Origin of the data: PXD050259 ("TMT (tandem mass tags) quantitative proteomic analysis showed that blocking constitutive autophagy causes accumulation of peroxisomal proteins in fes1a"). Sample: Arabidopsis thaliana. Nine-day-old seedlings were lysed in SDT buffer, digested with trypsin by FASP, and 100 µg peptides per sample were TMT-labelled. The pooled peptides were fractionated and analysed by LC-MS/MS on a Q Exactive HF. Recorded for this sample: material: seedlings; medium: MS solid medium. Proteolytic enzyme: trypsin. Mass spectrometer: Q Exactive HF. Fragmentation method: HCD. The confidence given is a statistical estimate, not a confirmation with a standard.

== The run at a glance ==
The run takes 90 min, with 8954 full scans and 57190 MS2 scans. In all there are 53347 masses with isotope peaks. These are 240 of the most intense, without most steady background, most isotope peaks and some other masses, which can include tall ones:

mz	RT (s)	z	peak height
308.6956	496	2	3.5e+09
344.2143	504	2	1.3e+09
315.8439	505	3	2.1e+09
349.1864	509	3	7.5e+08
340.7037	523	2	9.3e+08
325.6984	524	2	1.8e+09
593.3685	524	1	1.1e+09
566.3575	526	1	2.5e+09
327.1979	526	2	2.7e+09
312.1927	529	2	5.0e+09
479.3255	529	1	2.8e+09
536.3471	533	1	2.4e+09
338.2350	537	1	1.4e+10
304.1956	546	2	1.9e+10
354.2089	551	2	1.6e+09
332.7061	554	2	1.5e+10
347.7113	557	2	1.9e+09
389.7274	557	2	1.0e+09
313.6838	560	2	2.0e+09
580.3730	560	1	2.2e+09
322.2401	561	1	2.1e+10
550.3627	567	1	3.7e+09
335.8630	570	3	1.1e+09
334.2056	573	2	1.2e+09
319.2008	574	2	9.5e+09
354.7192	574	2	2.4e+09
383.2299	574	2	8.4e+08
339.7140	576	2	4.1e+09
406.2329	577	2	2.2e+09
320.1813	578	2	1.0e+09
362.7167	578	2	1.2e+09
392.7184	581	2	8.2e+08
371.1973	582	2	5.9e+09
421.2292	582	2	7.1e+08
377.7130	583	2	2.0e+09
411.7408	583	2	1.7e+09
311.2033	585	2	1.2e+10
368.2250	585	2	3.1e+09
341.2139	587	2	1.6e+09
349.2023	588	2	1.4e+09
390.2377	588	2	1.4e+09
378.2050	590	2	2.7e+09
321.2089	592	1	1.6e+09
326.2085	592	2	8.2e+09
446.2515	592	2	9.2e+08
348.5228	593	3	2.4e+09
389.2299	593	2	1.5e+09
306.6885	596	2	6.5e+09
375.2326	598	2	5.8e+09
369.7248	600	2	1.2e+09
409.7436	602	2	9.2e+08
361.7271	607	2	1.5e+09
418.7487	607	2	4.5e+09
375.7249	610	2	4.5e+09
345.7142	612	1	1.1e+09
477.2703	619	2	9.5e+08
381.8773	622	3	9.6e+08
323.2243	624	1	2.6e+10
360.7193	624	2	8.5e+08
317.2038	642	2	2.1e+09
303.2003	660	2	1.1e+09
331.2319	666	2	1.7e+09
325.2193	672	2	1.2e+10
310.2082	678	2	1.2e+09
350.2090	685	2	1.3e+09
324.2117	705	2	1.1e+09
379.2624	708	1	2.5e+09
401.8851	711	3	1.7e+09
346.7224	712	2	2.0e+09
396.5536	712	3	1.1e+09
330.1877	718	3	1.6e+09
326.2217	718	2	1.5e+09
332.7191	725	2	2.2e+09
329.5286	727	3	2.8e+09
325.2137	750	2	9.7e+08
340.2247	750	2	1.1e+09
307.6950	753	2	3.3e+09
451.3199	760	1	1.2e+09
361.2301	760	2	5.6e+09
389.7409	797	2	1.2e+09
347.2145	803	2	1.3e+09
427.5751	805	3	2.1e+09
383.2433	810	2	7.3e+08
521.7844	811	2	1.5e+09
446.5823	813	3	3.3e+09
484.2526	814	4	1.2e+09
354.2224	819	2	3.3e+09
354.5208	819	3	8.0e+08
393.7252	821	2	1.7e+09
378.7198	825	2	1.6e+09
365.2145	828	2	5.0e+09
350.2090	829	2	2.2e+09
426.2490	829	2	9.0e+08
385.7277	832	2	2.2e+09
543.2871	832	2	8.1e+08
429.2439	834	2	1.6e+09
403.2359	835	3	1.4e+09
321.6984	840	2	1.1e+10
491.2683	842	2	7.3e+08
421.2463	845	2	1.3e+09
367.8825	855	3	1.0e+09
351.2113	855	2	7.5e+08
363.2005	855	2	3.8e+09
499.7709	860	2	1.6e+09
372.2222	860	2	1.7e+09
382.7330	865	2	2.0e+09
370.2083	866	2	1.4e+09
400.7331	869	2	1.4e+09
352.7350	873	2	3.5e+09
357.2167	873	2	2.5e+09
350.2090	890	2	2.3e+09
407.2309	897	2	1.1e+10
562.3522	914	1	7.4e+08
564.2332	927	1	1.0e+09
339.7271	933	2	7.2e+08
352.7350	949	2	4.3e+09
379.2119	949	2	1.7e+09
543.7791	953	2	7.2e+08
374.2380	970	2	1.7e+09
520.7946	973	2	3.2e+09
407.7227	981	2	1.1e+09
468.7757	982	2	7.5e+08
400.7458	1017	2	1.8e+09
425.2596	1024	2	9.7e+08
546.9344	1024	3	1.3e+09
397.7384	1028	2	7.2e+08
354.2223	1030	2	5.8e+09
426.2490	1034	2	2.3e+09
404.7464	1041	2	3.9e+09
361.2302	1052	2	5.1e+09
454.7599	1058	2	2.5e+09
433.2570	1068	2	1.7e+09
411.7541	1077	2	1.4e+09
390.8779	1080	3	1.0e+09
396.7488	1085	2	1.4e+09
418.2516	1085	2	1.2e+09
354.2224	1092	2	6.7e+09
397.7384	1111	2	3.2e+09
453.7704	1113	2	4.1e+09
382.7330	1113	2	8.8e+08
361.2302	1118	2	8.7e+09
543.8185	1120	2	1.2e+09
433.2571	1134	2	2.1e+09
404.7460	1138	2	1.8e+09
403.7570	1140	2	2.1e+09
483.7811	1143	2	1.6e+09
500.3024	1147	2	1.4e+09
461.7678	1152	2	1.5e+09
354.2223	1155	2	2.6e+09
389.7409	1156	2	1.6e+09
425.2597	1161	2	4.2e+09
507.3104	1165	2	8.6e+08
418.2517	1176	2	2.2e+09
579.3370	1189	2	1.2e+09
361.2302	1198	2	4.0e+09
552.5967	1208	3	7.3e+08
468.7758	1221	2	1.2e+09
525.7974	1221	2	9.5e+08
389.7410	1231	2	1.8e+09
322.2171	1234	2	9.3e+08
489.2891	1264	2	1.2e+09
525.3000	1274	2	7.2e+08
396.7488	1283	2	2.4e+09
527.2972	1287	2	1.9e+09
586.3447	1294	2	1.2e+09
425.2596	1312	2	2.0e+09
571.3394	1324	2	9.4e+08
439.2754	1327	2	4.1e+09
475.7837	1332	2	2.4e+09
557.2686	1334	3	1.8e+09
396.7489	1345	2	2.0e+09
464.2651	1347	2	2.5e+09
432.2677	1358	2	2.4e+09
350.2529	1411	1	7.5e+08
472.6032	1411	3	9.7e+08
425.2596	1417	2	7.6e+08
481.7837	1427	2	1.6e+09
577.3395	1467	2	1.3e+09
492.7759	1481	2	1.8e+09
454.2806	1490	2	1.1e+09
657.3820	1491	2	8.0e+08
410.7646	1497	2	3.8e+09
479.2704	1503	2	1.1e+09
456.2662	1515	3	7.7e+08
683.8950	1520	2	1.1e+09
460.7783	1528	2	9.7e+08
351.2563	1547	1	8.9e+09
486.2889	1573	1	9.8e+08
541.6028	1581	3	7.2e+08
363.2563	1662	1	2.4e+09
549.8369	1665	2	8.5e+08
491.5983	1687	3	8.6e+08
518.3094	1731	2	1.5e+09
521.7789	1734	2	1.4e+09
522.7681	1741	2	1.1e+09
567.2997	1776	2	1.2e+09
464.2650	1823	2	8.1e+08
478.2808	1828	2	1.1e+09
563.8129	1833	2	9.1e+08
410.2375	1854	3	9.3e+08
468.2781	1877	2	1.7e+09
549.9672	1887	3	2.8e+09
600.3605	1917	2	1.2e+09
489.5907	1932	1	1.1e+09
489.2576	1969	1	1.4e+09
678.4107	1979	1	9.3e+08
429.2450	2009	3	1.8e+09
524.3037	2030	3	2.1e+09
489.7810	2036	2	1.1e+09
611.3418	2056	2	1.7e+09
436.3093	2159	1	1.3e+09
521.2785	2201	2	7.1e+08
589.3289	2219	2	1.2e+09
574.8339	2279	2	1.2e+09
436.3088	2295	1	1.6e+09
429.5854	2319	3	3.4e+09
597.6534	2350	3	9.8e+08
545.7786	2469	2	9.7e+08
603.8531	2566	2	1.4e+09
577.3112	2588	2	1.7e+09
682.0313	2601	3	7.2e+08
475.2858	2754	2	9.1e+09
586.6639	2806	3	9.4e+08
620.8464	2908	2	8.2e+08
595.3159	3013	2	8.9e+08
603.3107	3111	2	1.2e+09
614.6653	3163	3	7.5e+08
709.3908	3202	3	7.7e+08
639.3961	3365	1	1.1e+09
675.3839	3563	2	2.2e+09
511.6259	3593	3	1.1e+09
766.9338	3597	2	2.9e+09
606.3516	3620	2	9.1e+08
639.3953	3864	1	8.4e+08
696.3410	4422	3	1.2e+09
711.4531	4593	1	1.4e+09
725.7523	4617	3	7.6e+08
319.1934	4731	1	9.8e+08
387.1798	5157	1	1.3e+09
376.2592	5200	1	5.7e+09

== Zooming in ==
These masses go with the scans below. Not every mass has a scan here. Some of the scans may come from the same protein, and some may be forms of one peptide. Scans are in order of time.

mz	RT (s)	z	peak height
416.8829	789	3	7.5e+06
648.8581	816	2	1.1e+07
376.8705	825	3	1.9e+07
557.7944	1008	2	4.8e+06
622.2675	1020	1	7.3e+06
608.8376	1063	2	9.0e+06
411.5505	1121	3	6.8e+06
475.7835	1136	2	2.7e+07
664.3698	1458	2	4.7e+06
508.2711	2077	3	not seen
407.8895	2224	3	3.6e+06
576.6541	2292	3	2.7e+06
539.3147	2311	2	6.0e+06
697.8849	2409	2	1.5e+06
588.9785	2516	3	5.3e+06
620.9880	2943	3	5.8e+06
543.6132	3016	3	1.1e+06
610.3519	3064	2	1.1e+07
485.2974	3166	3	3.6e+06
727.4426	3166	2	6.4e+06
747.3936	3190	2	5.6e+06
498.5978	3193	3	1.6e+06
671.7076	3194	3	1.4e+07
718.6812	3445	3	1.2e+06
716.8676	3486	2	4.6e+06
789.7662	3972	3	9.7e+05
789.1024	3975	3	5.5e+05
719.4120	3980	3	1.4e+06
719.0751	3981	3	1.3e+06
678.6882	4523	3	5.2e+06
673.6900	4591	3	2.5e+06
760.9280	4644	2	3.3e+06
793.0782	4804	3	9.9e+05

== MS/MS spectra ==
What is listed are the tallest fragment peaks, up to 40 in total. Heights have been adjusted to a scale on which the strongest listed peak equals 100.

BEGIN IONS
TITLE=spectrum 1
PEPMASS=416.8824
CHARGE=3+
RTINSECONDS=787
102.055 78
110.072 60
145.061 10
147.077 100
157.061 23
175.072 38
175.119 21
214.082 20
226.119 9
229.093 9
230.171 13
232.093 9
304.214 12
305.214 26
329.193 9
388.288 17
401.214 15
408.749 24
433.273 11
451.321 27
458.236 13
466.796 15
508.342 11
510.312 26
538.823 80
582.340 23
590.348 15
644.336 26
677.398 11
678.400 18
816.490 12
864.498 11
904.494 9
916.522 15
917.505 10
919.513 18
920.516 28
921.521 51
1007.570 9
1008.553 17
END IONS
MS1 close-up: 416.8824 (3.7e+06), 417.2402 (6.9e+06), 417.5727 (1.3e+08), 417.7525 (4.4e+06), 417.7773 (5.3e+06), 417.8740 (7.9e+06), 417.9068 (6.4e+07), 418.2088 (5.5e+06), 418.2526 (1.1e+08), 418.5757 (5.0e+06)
Interpretation: (+304.21)-VGEHEAM(+15.99)R
ID confidence: fairly high, 85%
Runners-up: something unlisted (very low, 15%)
Ions assigned: 102.055 immonium E | 110.072 immonium H | 175.119 y1 | 305.214 cleaved tag | 329.193 y3-CH4SO | 458.236 y4-CH4SO | 590.348 b3

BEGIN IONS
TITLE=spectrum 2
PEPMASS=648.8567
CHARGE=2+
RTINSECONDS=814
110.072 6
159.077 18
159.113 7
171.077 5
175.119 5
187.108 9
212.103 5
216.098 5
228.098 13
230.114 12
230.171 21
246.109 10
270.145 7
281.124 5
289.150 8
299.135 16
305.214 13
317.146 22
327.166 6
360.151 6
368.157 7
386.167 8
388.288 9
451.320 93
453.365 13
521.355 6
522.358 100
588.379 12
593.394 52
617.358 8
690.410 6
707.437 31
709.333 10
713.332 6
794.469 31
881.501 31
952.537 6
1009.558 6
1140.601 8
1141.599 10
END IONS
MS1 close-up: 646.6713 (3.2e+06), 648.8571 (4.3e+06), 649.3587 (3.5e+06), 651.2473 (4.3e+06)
Interpretation: VSTGASSNAAK(+304.21)
ID confidence: high, 99%
Ions assigned: 159.077 int. TG | 159.113 a2 | 187.108 b2 | 212.103 int. TGA-H2O | 216.098 int. GAS | 228.098 int. STG-H2O | 230.114 int. TGA | 246.109 int. STG | 270.145 b3-H2O | 305.214 cleaved tag | 317.146 int. STGA | 327.166 b4-H2O | 360.151 int. ASSN | 451.320 y1 | 522.358 y2 | 593.394 y3 | 690.410 y4-NH3 | 707.437 y4 | 794.469 y5 | 881.501 y6 | 952.537 y7 | 1009.558 y8

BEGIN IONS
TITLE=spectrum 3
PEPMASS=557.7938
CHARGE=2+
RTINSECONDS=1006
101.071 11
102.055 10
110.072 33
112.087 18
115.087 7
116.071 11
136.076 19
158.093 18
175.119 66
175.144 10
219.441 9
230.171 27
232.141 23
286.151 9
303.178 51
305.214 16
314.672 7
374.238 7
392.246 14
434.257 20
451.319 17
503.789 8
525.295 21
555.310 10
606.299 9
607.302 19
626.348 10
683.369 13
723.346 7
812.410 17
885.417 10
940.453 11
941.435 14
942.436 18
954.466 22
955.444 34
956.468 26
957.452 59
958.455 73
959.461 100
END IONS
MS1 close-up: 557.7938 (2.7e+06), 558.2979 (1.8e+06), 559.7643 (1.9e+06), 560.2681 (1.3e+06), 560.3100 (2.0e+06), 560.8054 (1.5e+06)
Interpretation: (+304.21)-SYAGEQR
ID confidence: high, 99%
Ions assigned: 101.071 immonium Q | 102.055 immonium E | 112.087 immonium R-NH3 | 136.076 immonium Y | 158.093 y1-NH3 | 175.119 y1 | 286.151 y2-NH3 | 303.178 y2 | 305.214 cleaved tag | 392.246 b1 | 555.310 b2 | 626.348 b3 | 683.369 b4 | 723.346 y6 | 812.410 b5

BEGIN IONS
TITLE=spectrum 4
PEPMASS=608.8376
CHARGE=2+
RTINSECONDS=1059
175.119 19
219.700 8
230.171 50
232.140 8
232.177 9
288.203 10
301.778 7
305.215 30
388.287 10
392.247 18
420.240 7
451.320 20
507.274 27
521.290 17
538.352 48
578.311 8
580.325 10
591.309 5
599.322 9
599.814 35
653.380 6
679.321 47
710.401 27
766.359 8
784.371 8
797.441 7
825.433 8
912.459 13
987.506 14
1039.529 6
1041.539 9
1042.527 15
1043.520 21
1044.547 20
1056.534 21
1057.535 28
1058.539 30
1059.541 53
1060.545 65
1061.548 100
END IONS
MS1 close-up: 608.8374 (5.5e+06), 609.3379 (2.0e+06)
Interpretation: (+304.21)-SDDGHILR
ID confidence: low, 45%
Runners-up: (+304.21)-SDGDHILR (very low, 10%); something unlisted (low, 45%)
The order of two neighbouring residues is in doubt.
Ions assigned (top candidate): 175.119 y1 | 288.203 y2 | 305.215 cleaved tag | 392.247 b1 | 507.274 b2 | 538.352 y4 | 679.321 b4 | 710.401 y6

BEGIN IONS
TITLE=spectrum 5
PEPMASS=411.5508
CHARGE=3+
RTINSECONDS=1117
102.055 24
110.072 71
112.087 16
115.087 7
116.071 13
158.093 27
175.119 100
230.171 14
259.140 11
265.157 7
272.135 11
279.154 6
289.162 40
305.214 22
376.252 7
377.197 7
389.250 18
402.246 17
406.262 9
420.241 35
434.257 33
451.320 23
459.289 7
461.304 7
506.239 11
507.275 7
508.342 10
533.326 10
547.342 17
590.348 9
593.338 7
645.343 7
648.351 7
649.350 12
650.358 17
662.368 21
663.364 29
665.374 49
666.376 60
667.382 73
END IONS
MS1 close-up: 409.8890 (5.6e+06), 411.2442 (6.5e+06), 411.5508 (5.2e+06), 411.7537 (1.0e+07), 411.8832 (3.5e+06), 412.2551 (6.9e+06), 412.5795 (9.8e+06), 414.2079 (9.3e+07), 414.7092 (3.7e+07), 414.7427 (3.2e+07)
Interpretation: (+304.21)-VGEHEAMR
ID confidence: high, 98%
Ions assigned: 102.055 immonium E | 110.072 immonium H | 112.087 immonium R-NH3 | 158.093 y1-NH3 | 175.119 y1 | 305.214 cleaved tag | 377.197 y3 | 461.304 b2 | 506.239 y4 | 590.348 b3

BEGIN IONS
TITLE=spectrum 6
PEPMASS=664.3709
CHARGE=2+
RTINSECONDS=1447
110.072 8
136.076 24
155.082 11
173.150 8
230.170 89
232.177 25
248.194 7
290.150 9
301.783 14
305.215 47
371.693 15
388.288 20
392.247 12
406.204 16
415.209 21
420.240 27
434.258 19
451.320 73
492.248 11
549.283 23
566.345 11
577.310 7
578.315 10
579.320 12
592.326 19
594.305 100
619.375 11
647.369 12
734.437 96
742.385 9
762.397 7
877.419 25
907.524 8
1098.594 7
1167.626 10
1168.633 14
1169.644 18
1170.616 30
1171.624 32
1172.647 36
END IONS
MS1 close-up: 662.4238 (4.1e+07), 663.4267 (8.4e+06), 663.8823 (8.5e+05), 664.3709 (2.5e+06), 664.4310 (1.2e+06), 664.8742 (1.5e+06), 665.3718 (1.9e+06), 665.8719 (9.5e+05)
Interpretation: (+304.21)-SSDPADK(+304.21)
ID confidence: fairly high, 90%
Ions assigned: 305.215 cleaved tag | 392.247 b1 | 451.320 y1 | 566.345 y2 | 594.305 b3 | 619.375 y3-H2O | 734.437 y4 | 762.397 b5 | 877.419 b6

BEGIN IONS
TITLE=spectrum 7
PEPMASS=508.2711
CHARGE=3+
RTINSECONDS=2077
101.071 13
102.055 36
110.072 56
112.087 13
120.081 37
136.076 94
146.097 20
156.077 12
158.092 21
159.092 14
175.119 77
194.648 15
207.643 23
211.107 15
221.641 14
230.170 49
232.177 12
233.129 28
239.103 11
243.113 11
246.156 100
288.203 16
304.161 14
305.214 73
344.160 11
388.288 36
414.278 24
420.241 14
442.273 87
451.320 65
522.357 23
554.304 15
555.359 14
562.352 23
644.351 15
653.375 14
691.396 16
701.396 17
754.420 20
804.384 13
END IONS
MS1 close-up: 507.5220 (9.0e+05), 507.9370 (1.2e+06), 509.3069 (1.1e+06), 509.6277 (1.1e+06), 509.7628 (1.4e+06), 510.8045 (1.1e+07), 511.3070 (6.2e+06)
Interpretation: (+304.21)-HIYNTVEDAR picked at isotope +1
ID confidence: high, 98%
Ions assigned: 102.055 immonium E | 110.072 immonium H | 112.087 immonium R-NH3 | 136.076 immonium Y | 158.092 y1-NH3 | 175.119 y1 | 221.641 b1^2 | 246.156 y2 | 305.214 cleaved tag | 344.160 y3-NH3 | 414.278 a1 | 442.273 b1 | 555.359 b2 | 804.384 y7

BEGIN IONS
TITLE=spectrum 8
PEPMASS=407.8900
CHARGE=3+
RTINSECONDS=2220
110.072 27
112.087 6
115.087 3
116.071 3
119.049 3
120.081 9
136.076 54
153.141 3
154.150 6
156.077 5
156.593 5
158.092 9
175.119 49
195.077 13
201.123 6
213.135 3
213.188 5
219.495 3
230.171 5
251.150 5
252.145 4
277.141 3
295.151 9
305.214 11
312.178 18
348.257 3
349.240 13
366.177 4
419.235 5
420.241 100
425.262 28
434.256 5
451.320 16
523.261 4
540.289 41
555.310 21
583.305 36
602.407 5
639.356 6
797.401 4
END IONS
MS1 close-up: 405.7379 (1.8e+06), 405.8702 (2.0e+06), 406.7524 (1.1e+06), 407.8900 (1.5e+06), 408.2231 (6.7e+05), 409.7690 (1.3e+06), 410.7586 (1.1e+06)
Interpretation: (+304.21)-DYVDLHR
ID confidence: high, 99%
Ions assigned: 110.072 immonium H | 112.087 immonium R-NH3 | 136.076 immonium Y | 156.593 y2^2 | 158.092 y1-NH3 | 175.119 y1 | 213.135 y3^2 | 251.150 int. LH | 295.151 y2-NH3 | 305.214 cleaved tag | 312.178 y2 | 366.177 int. DLH | 420.241 b1 | 425.262 y3 | 523.261 y4-NH3 | 540.289 y4 | 555.310 a2 | 583.305 b2 | 639.356 y5 | 797.401 b4

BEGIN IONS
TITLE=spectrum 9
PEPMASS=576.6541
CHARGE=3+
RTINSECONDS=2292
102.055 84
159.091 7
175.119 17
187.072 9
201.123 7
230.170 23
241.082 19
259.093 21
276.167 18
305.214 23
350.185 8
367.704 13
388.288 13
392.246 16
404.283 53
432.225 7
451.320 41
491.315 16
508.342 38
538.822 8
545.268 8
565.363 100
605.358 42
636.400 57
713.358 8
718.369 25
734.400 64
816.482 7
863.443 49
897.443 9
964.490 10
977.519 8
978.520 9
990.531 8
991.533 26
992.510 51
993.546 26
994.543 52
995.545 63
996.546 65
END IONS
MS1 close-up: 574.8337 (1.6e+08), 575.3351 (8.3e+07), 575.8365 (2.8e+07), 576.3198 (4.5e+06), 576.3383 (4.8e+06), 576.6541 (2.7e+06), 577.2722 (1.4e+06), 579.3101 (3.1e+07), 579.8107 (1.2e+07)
Interpretation: (+304.21)-VSNEEEVAGGK(+304.21) picked at isotope +1
ID confidence: high, 99%
Ions assigned: 102.055 immonium E | 241.082 int. EE-H2O | 259.093 int. EE | 305.214 cleaved tag | 404.283 b1 | 451.320 y1 | 491.315 b2 | 508.342 y2 | 565.363 y3 | 605.358 b3 | 636.400 y4 | 734.400 b4 | 863.443 b5 | 993.546 y7 | 994.543 y7 iso1 | 995.545 y7 iso2 | 996.546 y7 iso3

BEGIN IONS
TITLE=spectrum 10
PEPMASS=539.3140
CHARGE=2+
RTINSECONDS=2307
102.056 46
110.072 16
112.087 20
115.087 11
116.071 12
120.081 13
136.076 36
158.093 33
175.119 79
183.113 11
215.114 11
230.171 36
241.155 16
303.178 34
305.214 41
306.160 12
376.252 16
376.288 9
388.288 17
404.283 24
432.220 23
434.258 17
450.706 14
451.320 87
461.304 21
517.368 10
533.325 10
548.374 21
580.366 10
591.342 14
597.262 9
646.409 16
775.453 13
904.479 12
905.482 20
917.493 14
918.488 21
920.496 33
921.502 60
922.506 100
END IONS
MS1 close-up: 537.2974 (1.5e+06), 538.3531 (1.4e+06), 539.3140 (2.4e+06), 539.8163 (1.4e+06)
Interpretation: (+304.21)-VLEEAGR
ID confidence: fairly high, 95%
Ions assigned: 102.056 immonium E | 112.087 immonium R-NH3 | 158.093 y1-NH3 | 175.119 y1 | 215.114 y2-NH3 | 303.178 y3 | 305.214 cleaved tag | 376.288 a1 | 404.283 b1 | 432.220 y4 | 517.368 b2 | 646.409 b3 | 775.453 b4

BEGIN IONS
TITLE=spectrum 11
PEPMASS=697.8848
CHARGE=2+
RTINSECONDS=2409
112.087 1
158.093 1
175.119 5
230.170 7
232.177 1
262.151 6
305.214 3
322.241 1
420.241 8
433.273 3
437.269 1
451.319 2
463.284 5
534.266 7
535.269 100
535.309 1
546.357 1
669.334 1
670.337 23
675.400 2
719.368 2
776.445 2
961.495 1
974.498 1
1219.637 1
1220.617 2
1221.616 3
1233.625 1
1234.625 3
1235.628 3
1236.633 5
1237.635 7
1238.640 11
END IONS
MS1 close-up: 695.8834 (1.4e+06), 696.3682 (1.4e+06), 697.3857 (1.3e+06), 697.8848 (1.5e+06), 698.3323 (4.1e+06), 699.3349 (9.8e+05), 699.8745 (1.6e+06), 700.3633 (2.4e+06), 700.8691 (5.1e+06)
Interpretation: (+304.21)-QLETLNESR picked at isotope +1
ID confidence: fairly high, 90%
Ions assigned: 112.087 immonium R-NH3 | 158.093 y1-NH3 | 175.119 y1 | 262.151 y2 | 305.214 cleaved tag | 433.273 b1 | 546.357 b2 | 675.400 b3 | 719.368 y6 | 776.445 b4 | 961.495 y8

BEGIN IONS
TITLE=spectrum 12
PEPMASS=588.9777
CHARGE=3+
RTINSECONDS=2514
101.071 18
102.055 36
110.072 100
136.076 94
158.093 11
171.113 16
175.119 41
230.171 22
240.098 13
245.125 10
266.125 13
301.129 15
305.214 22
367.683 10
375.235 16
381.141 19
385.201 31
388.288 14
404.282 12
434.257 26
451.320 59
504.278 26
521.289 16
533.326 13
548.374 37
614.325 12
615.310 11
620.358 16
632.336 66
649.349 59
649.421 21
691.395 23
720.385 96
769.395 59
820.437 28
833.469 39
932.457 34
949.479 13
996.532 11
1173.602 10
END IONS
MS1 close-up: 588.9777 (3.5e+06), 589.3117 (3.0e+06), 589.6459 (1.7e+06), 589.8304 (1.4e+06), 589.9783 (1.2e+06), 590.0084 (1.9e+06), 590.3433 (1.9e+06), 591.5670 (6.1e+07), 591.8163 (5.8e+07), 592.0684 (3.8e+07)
Interpretation: (+304.21)-ESAGALYHQELSR
ID confidence: high, 99%
Ions assigned: 101.071 immonium Q | 102.055 immonium E | 110.072 immonium H | 136.076 immonium Y | 158.093 y1-NH3 | 175.119 y1 | 245.125 y2-NH3 | 266.125 int. HQ | 301.129 int. YH | 305.214 cleaved tag | 375.235 y3 | 385.201 y6^2 | 434.257 b1 | 504.278 y4 | 521.289 b2 | 614.325 y5-H2O | 615.310 y5-NH3 | 632.336 y5 | 649.349 b4 | 720.385 b5 | 769.395 y6 | 833.469 b6 | 932.457 y7 | 996.532 b7 | 1173.602 y10

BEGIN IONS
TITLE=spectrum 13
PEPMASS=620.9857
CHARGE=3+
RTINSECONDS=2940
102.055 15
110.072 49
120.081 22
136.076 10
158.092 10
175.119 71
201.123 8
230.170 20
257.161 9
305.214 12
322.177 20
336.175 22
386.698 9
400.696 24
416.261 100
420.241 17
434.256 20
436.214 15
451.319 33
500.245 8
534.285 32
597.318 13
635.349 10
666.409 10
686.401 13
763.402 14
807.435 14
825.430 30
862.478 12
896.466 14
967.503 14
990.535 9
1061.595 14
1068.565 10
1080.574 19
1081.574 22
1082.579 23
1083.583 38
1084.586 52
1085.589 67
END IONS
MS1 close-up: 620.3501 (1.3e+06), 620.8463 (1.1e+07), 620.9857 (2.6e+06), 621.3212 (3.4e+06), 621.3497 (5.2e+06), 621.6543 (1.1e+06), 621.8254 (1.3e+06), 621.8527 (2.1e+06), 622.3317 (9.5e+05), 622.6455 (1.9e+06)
Interpretation: (+304.21)-DNHEAQVQFALER
ID confidence: fairly high, 90%
Ions assigned: 102.055 immonium E | 110.072 immonium H | 120.081 immonium F | 158.092 y1-NH3 | 175.119 y1 | 305.214 cleaved tag | 336.175 b3^2 | 400.696 b4^2 | 420.241 b1 | 436.214 b5^2 | 500.245 b6^2 | 534.285 b2 | 635.349 y5 | 763.402 y6 | 862.478 y7 | 990.535 y8
Apparently also in the isolation window: (+304.21)-EYIDAAVR, 2+, precursor 620.85. Ions: 416.261 y4 | 597.318 b2 | 807.435 y7 | 825.430 b4 | 896.466 b5 | 967.503 b6

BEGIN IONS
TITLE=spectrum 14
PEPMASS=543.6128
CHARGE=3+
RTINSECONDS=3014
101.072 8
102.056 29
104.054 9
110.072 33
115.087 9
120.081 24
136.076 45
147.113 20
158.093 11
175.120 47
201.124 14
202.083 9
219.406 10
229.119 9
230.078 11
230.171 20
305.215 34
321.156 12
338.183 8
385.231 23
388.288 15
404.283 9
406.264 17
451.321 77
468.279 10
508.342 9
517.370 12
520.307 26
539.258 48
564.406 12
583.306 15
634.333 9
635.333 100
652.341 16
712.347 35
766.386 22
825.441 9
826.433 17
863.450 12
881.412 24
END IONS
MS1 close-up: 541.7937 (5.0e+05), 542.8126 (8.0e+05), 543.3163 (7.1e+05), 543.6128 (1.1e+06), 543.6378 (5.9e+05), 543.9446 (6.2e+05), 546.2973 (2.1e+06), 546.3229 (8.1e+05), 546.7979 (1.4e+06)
Interpretation: (+304.21)-TNDIDNISNYR
ID confidence: high, 99%
Ions assigned: 136.076 immonium Y | 158.093 y1-NH3 | 175.120 y1 | 201.124 int. IS | 202.083 int. SN | 229.119 int. DI | 230.078 int. ND | 305.215 cleaved tag | 321.156 y2-NH3 | 338.183 y2 | 406.264 b1 | 520.307 b2 | 539.258 y4 | 634.333 y5-H2O | 635.333 b3 | 652.341 y5 | 766.386 y6 | 863.450 b5 | 881.412 y7

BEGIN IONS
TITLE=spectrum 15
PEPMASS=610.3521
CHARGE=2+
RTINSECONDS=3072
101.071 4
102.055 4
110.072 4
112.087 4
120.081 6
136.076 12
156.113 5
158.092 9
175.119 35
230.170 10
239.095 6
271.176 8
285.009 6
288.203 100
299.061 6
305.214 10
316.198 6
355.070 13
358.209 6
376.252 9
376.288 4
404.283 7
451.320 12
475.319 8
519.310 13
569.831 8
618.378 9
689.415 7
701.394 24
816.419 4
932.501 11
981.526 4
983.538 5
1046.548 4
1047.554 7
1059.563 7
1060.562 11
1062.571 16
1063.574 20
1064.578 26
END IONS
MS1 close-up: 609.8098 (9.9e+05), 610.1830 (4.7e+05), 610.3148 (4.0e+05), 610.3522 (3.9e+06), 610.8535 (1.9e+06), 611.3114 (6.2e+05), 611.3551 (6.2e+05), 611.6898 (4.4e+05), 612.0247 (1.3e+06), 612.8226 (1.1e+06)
Interpretation: (+304.21)-VDVAQDLR
ID confidence: high, 99%
Ions assigned: 101.071 immonium Q | 112.087 immonium R-NH3 | 158.092 y1-NH3 | 175.119 y1 | 271.176 y2-NH3 | 288.203 y2 | 305.214 cleaved tag | 376.288 a1 | 404.283 b1 | 519.310 b2 | 618.378 b3 | 689.415 b4 | 701.394 y6 | 816.419 y7 | 932.501 b6

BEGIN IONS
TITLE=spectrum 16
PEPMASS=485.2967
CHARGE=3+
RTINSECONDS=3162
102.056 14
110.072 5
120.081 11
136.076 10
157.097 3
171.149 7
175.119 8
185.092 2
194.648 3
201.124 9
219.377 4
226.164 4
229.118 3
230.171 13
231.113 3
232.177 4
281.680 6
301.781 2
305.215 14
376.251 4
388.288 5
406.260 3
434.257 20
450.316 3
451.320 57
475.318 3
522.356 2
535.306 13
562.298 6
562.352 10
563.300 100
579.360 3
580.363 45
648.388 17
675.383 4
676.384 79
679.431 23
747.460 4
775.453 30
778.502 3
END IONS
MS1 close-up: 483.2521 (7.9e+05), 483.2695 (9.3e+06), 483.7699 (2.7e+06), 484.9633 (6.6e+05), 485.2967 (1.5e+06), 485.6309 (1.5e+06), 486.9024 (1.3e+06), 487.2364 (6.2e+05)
Interpretation: (+304.21)-EEIVVEK(+304.21)
ID confidence: fairly high, 90%
Ions assigned: 102.056 immonium E | 201.124 int. VE-CO | 226.164 y1^2 | 229.118 int. VE | 281.680 y2-H2O^2 | 305.215 cleaved tag | 406.260 a1 | 434.257 b1 | 451.320 y1 | 535.306 a2 | 562.352 y2-H2O | 563.300 b2 | 580.363 y2 | 648.388 a3 | 676.384 b3 | 679.431 y3 | 747.460 a4 | 775.453 b4 | 778.502 y4

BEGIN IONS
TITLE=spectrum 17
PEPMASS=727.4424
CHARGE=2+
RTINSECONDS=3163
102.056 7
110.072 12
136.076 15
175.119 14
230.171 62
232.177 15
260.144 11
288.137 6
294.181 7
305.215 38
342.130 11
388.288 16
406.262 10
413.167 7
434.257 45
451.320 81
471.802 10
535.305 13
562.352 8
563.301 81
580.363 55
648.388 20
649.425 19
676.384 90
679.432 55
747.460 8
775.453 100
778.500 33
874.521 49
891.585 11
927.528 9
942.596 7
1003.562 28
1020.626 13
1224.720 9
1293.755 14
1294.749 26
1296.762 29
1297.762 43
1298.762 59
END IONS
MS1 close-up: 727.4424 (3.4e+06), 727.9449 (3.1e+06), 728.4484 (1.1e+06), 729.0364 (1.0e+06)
Same neutral mass as scan 16, at another charge and at about the same time. Shared peaks include that scan's b1, b2, b3, b4, y1, y2, y3 and y4.
Interpretation: (+304.21)-EEIVVEK(+304.21)
ID confidence: fairly high, 95%
Ions assigned: 102.056 immonium E | 305.215 cleaved tag | 406.262 a1 | 434.257 b1 | 451.320 y1 | 535.305 a2 | 562.352 y2-H2O | 563.301 b2 | 580.363 y2 | 648.388 a3 | 676.384 b3 | 679.432 y3 | 747.460 a4 | 775.453 b4 | 778.500 y4 | 874.521 b5 | 891.585 y5 | 1003.562 b6 | 1020.626 y6

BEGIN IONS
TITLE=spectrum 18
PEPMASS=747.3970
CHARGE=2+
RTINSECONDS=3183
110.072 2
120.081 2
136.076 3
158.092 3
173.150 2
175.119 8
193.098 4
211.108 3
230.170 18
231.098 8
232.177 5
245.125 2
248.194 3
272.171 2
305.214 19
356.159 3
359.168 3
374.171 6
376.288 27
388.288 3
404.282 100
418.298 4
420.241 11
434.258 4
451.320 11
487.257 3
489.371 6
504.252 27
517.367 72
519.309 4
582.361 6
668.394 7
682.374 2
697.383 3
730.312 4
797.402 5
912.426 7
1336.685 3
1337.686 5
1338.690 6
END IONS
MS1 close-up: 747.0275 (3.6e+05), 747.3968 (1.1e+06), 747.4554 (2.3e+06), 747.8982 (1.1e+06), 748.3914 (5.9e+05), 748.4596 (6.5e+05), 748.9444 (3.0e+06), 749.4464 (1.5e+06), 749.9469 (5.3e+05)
Interpretation: (+304.21)-DVYDDMK(+304.21)
ID confidence: fairly high, 90%
Ions assigned: 136.076 immonium Y | 305.214 cleaved tag | 420.241 b1 | 451.320 y1 | 519.309 b2 | 582.361 y2 | 682.374 b3 | 697.383 y3 | 797.402 b4 | 912.426 b5

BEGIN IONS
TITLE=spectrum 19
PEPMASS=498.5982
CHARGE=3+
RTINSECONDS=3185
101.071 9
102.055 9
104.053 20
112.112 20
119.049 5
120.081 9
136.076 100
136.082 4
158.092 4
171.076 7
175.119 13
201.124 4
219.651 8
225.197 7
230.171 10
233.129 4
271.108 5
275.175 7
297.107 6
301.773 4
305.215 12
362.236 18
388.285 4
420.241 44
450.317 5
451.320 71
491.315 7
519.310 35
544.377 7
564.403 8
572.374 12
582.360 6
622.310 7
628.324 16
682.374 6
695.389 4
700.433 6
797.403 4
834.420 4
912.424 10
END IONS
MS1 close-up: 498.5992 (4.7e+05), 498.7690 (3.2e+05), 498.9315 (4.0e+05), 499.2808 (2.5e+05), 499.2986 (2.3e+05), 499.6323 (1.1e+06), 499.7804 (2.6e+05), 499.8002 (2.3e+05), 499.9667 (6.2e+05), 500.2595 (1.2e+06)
Same neutral mass as scan 18, at another charge and at about the same time. The peaks in common include that scan's b1, b2, b3, b4, b5, y1 and y2.
Interpretation: (+304.21)-DVYDDMK(+304.21)
ID confidence: high, 99%
Ions assigned: 104.053 immonium M | 136.076 immonium Y | 305.215 cleaved tag | 420.241 b1 | 451.320 y1 | 491.315 a2 | 519.310 b2 | 582.360 y2 | 682.374 b3 | 797.403 b4 | 912.424 b5

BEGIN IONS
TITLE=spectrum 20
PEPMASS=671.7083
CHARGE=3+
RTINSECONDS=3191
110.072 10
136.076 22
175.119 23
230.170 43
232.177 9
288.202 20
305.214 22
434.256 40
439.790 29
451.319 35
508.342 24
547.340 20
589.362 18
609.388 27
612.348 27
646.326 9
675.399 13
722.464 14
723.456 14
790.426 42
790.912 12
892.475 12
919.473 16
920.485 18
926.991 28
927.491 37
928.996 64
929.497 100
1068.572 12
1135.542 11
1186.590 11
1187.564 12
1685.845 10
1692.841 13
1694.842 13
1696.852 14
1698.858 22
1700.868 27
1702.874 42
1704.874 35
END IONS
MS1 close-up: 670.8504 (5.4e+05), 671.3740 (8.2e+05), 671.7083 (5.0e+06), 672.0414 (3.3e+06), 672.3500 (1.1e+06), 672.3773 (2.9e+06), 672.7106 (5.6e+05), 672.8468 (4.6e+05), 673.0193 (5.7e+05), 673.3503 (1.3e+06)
Interpretation: (+304.21)-EIQDETDRITGK(+304.21)
ID confidence: high, 99%
Ions assigned: 305.214 cleaved tag | 434.256 b1 | 439.790 y5^2 | 451.319 y1 | 508.342 y2 | 547.340 b2 | 609.388 y3 | 612.348 y8^2 | 646.326 b8^2 | 675.399 b3 | 790.426 b4 | 919.473 b5 | 1135.542 b7

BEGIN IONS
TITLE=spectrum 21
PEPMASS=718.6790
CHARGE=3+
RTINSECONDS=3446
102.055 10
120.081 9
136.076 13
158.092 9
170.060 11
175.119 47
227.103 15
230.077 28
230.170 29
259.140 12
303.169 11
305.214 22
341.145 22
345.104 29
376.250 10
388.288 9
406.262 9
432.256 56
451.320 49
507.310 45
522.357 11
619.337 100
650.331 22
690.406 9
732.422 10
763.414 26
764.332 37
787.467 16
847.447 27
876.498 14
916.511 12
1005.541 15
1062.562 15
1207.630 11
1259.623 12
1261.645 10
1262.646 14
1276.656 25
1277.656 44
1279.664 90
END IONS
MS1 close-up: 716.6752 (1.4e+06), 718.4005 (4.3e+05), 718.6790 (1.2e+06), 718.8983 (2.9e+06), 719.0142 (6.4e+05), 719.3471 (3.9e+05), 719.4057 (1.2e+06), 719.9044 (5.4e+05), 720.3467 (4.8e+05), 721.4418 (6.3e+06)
Interpretation: no reliable match
Seems to contain ions of: (+304.21)-SEEILEGVTR, 2+, precursor 718.90. Ions: 175.119 y1 | 432.256 y4 | 650.331 b3 | 763.414 b4 | 787.467 y7 | 876.498 b5 | 916.511 y8 | 1005.541 b6 | 1062.562 b7

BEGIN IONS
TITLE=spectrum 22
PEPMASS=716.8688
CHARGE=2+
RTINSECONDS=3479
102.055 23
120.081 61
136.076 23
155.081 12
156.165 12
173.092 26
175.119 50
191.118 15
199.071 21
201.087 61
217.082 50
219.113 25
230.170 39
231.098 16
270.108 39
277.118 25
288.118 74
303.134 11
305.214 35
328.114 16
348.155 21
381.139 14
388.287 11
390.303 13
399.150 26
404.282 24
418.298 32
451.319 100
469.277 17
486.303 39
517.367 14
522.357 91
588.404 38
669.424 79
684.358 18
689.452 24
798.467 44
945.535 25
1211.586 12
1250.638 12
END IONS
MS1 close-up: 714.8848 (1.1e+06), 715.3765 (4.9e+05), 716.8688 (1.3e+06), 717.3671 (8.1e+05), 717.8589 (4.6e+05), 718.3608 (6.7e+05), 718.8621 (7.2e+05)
Interpretation: AESEAFEFAK(+304.21)
ID confidence: high, 99%
Ions assigned: 102.055 immonium E | 120.081 immonium F | 173.092 a2 | 191.118 int. AF-CO | 199.071 int. ES-H2O | 201.087 b2 | 217.082 int. ES | 219.113 int. AF | 270.108 b3-H2O | 277.118 int. FE | 288.118 b3 | 305.214 cleaved tag | 348.155 int. EAF | 399.150 b4-H2O | 451.319 y1 | 522.357 y2 | 669.424 y3 | 798.467 y4 | 945.535 y5

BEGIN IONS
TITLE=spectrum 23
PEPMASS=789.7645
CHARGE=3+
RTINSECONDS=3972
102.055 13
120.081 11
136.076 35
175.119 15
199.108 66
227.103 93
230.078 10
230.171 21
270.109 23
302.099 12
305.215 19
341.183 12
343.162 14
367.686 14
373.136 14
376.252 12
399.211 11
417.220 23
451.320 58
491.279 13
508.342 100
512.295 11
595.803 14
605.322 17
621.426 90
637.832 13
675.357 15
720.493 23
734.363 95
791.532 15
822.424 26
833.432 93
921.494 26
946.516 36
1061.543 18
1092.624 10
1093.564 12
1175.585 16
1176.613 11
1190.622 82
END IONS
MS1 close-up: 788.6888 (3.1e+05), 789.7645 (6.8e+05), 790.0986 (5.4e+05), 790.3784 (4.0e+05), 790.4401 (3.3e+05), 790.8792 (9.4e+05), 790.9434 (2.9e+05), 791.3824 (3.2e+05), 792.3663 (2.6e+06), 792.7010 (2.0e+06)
Interpretation: (+304.21)-ADNEVIDNVN(+0.98)GEAVIGK(+304.21) picked at isotope +1
ID confidence: fairly high, 90%
Ions assigned: 102.055 immonium E | 230.078 int. DN | 302.099 int. N(+0.98)GE | 305.215 cleaved tag | 343.162 int. NEV | 373.136 int. N(+0.98)GEA | 376.252 b1 | 451.320 y1 | 491.279 b2 | 508.342 y2 | 605.322 b3 | 621.426 y3 | 720.493 y4 | 734.363 b4 | 791.532 y5 | 833.432 b5 | 946.516 b6 | 1061.543 b7 | 1092.624 y8 | 1175.585 b8

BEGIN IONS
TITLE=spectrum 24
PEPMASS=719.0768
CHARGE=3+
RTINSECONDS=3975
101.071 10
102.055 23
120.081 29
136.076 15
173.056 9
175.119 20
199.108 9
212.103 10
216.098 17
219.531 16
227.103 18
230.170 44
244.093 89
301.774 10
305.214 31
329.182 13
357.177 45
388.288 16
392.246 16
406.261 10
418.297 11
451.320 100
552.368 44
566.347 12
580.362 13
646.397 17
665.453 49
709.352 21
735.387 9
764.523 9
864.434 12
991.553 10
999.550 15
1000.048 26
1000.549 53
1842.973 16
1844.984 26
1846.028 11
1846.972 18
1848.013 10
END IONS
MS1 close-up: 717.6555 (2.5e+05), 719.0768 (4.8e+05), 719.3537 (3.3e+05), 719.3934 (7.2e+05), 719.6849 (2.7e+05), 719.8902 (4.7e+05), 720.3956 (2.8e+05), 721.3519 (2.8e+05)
Interpretation: (+304.21)-AETEEIRSELLEK(+304.21)
ID confidence: fairly high, 90%
Ions assigned: 102.055 immonium E | 305.214 cleaved tag | 451.320 y1 | 580.362 y2 | 646.397 y8^2 | 735.387 b4 | 864.434 b5

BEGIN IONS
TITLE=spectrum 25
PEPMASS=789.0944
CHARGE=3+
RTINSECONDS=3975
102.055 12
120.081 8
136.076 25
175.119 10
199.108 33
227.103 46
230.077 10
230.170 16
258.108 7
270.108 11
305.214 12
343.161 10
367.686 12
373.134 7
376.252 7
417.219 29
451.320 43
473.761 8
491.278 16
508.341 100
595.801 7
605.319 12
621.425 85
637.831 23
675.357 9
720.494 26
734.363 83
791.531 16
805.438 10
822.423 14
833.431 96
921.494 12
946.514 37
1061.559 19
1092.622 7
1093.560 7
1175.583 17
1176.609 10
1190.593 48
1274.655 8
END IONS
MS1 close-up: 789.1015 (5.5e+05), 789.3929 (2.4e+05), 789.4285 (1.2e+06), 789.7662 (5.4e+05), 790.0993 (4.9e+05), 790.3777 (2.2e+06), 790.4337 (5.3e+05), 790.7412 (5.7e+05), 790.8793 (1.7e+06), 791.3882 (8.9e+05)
Interpretation: (+304.21)-ADNEVIDNVNGEAVIGK(+304.21)
ID confidence: fairly high, 90%
Ions assigned: 102.055 immonium E | 230.077 int. DN | 258.108 int. GEA | 305.214 cleaved tag | 343.161 int. NEV | 376.252 b1 | 451.320 y1 | 491.278 b2 | 508.341 y2 | 605.319 b3 | 621.425 y3 | 720.494 y4 | 734.363 b4 | 791.531 y5 | 805.438 a5 | 833.431 b5 | 946.514 b6 | 1175.583 b8 | 1274.655 b9

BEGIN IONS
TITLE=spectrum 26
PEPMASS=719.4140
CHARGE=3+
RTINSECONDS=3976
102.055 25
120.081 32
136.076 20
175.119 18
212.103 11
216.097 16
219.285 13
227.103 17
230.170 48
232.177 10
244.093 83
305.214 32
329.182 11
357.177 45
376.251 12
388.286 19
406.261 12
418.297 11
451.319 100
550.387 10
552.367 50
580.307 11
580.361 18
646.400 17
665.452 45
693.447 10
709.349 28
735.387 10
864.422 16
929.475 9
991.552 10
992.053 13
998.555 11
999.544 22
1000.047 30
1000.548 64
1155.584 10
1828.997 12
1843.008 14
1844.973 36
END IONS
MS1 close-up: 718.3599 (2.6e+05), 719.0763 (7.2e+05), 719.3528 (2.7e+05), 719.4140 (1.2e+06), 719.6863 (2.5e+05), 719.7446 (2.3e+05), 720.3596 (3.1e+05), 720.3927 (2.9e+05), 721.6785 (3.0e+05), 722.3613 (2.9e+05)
Interpretation: (+304.21)-AETEEIRSELLEK(+304.21) picked at isotope +1
ID confidence: high, 99%
Ions assigned: 102.055 immonium E | 305.214 cleaved tag | 376.251 b1 | 451.319 y1 | 580.361 y2 | 646.400 y8^2 | 693.447 y3 | 735.387 b4 | 864.422 b5

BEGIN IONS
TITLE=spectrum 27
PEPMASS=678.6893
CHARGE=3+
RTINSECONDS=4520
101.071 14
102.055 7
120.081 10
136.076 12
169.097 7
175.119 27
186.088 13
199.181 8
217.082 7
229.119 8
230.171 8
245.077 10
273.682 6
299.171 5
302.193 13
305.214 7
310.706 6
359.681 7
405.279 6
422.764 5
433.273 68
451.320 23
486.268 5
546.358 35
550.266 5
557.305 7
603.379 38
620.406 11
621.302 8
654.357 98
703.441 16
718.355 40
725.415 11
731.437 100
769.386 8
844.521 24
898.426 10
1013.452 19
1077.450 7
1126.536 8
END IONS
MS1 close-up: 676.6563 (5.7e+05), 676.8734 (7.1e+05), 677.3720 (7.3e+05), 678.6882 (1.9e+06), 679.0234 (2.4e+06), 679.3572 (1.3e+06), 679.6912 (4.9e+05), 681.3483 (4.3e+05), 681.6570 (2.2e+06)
Interpretation: (+304.21)-QLGQLLDEDPALM(+15.99)DR
ID confidence: high, 99%
Ions assigned: 101.071 immonium Q | 102.055 immonium E | 169.097 int. PA | 175.119 y1 | 186.088 int. GQ | 217.082 int. DE-CO | 229.119 int. LD | 245.077 int. DE | 299.171 int. LGQ | 305.214 cleaved tag | 359.681 y6^2 | 405.279 a1 | 433.273 b1 | 486.268 y4-CH4SO | 546.358 b2 | 550.266 y4 | 557.305 y5-CH4SO | 603.379 b3 | 621.302 y5 | 654.357 y6-CH4SO | 703.441 a4 | 718.355 y6 | 731.437 b4 | 769.386 y7-CH4SO | 844.521 b5 | 898.426 y8-CH4SO | 1013.452 y9-CH4SO | 1077.450 y9 | 1126.536 y10-CH4SO

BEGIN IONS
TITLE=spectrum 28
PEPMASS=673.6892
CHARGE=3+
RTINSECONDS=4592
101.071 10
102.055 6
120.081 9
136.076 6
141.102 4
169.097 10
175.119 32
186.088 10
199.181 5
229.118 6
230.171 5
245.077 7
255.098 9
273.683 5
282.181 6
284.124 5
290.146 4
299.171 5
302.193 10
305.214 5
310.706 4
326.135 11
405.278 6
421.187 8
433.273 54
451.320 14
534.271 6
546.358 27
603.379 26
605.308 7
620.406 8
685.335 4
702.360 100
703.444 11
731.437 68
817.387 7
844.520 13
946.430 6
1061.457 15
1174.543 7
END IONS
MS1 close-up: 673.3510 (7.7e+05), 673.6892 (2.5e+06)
Interpretation: (+304.21)-QLGQLLDEDPALMDR picked at isotope +1
ID confidence: high, 99%
Ions assigned: 101.071 immonium Q | 102.055 immonium E | 141.102 int. PA-CO | 169.097 int. PA | 175.119 y1 | 186.088 int. GQ | 229.118 int. LD | 245.077 int. DE | 282.181 int. PAL | 284.124 int. DPA | 290.146 y2 | 299.171 int. LGQ | 305.214 cleaved tag | 405.278 a1 | 421.187 y3 | 433.273 b1 | 534.271 y4 | 546.358 b2 | 603.379 b3 | 605.308 y5 | 685.335 y6-NH3 | 702.360 y6 | 703.444 a4 | 731.437 b4 | 817.387 y7 | 844.520 b5 | 946.430 y8 | 1061.457 y9 | 1174.543 y10

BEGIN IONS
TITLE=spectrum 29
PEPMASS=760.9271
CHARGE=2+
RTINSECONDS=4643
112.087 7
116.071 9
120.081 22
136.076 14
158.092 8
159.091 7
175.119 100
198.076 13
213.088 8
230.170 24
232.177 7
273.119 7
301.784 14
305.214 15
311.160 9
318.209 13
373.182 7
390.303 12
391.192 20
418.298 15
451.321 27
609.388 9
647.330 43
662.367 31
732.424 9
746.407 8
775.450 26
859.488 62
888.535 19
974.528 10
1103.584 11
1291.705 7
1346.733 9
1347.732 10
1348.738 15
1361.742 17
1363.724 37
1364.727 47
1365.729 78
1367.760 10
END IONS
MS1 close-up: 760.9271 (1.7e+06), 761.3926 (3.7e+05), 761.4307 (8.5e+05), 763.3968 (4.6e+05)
Interpretation: (+304.21)-LEDILLETDR
ID confidence: high, 99%
Ions assigned: 112.087 immonium R-NH3 | 158.092 y1-NH3 | 175.119 y1 | 273.119 y2-NH3 | 305.214 cleaved tag | 373.182 y3-H2O | 390.303 a1 | 391.192 y3 | 418.298 b1 | 662.367 b3 | 746.407 y6 | 775.450 b4 | 859.488 y7 | 888.535 b5 | 1346.733 b9 | 1347.732 b9 iso1 | 1348.738 b9 iso2

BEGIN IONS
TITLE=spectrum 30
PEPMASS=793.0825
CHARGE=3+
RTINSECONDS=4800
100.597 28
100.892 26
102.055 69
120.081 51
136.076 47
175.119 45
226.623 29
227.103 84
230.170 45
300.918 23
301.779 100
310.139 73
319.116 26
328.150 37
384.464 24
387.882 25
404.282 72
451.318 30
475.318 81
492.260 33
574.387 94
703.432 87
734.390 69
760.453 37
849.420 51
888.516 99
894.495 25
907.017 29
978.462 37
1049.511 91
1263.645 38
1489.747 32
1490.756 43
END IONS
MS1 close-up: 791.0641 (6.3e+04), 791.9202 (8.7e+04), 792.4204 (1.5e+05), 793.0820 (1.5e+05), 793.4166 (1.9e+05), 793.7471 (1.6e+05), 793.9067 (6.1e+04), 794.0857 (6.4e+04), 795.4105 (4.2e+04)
Interpretation: (+304.21)-VAVEGQPETIAEDIESMVR
ID confidence: high, 99%
Ions assigned: 102.055 immonium E | 175.119 y1 | 227.103 int. PE | 310.139 int. PET-H2O | 328.150 int. PET | 404.282 b1 | 475.318 b2 | 492.260 y4 | 574.387 b3 | 703.432 b4 | 734.390 y6 | 760.453 b5 | 849.420 y7 | 888.516 b6 | 978.462 y8 | 1049.511 y9 | 1263.645 y11 | 1489.747 y13 | 1490.756 y13 iso1

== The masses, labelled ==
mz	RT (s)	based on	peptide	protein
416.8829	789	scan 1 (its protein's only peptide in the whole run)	(+304.21)-VGEHEAM(+15.99)R	hypothetical protein (A0A7G2FFM4) (rests on one peptide)
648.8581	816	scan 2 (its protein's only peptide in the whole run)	VSTGASSNAAK(+304.21)	BCCP1 (rests on one peptide)
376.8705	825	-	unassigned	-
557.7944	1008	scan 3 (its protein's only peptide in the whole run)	(+304.21)-SYAGEQR	SMC4 (rests on one peptide)
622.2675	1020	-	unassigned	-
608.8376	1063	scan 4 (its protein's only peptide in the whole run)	(+304.21)-SDDGHILR (only a guess)	GRF4, if the peptide is right (rests on one peptide)
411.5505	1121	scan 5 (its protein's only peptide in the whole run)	(+304.21)-VGEHEAMR	hypothetical protein (A0A7G2FFM4) (rests on one peptide)
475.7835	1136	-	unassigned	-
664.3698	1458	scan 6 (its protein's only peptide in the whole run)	(+304.21)-SSDPADK(+304.21)	Uncharacterized protein AT4g11790 (Q9T0E6) (rests on one peptide)
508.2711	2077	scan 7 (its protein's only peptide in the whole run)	(+304.21)-HIYNTVEDAR picked at isotope +1	F6I18.100 (rests on one peptide)
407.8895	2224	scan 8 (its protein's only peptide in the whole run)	(+304.21)-DYVDLHR	SYP81 (rests on one peptide)
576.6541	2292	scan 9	(+304.21)-VSNEEEVAGGK(+304.21) picked at isotope +1	At4g18030
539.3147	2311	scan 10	(+304.21)-VLEEAGR	SLH domain-containing protein (Q9LI75)
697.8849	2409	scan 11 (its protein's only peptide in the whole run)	(+304.21)-QLETLNESR picked at isotope +1	SMC4 (rests on one peptide)
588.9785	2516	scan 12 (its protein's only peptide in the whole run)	(+304.21)-ESAGALYHQELSR	VPS36 (rests on one peptide)
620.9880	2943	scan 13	(+304.21)-DNHEAQVQFALER	At4g18030 (or a close relative)
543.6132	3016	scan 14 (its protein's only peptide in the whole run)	(+304.21)-TNDIDNISNYR	F6I18.100 (rests on one peptide)
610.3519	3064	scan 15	(+304.21)-VDVAQDLR	COG7
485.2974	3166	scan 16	(+304.21)-EEIVVEK(+304.21)	CRL1
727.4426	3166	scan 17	(+304.21)-EEIVVEK(+304.21)	CRL1
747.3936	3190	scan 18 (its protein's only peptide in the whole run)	(+304.21)-DVYDDMK(+304.21)	At4g35850 (rests on one peptide)
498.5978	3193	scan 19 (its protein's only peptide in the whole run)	(+304.21)-DVYDDMK(+304.21)	At4g35850 (rests on one peptide)
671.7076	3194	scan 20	(+304.21)-EIQDETDRITGK(+304.21)	DRP1E
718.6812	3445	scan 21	unassigned	-
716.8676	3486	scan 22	AESEAFEFAK(+304.21)	CRL1
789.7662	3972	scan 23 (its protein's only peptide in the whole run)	(+304.21)-ADNEVIDNVN(+0.98)GEAVIGK(+304.21) picked at isotope +1	SKIP16 (rests on one peptide)
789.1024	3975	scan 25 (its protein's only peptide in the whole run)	(+304.21)-ADNEVIDNVNGEAVIGK(+304.21)	SKIP16 (rests on one peptide)
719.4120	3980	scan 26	(+304.21)-AETEEIRSELLEK(+304.21) picked at isotope +1	SLH domain-containing protein (Q9LI75)
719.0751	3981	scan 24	(+304.21)-AETEEIRSELLEK(+304.21)	SLH domain-containing protein (Q9LI75)
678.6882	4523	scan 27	(+304.21)-QLGQLLDEDPALM(+15.99)DR	DRP1E
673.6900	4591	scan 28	(+304.21)-QLGQLLDEDPALMDR picked at isotope +1	DRP1E
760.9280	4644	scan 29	(+304.21)-LEDILLETDR	At4g18030
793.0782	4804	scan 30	(+304.21)-VAVEGQPETIAEDIESMVR	DRP1E

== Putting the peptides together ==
- Scans 3 and 11: 2 peptides of Structural maintenance of chromosomes protein 4 (SMC4, Q9FJL0). These scans cover residues 36-42 and 215-223 of its 1241 residues.
- Scans 7 and 14: 2 peptides of Uncharacterized protein AT4g30990 (F6I18.100, O65551). These scans cover residues 10-20 and 2124-2133 of its 2895 residues.
- Scans 9, 13 and 29: 3 peptides of Probable methyltransferase PMT14 (At4g18030, Q94EJ6). These scans cover residues 238-250, 396-406 and 540-549 of its 621 residues. 1 of the peptides could also come from a close relative.
- Scans 10, 24 and 26: 2 peptides of SLH domain-containing protein (Q9LI75). These scans cover residues 405-417 and 553-559 of its 567 residues.
- Scans 16, 17 and 22: 2 peptides of NAD(P)-binding Rossmann-fold superfamily protein (CRL1, O22809). These scans cover residues 169-178 and 259-265 of its 321 residues.
- Scans 20, 27, 28 and 30: 3 peptides of Phragmoplastin DRP1E (DRP1E, Q9FNX5). These scans cover residues 112-123, 155-173 and 585-599 of its 624 residues.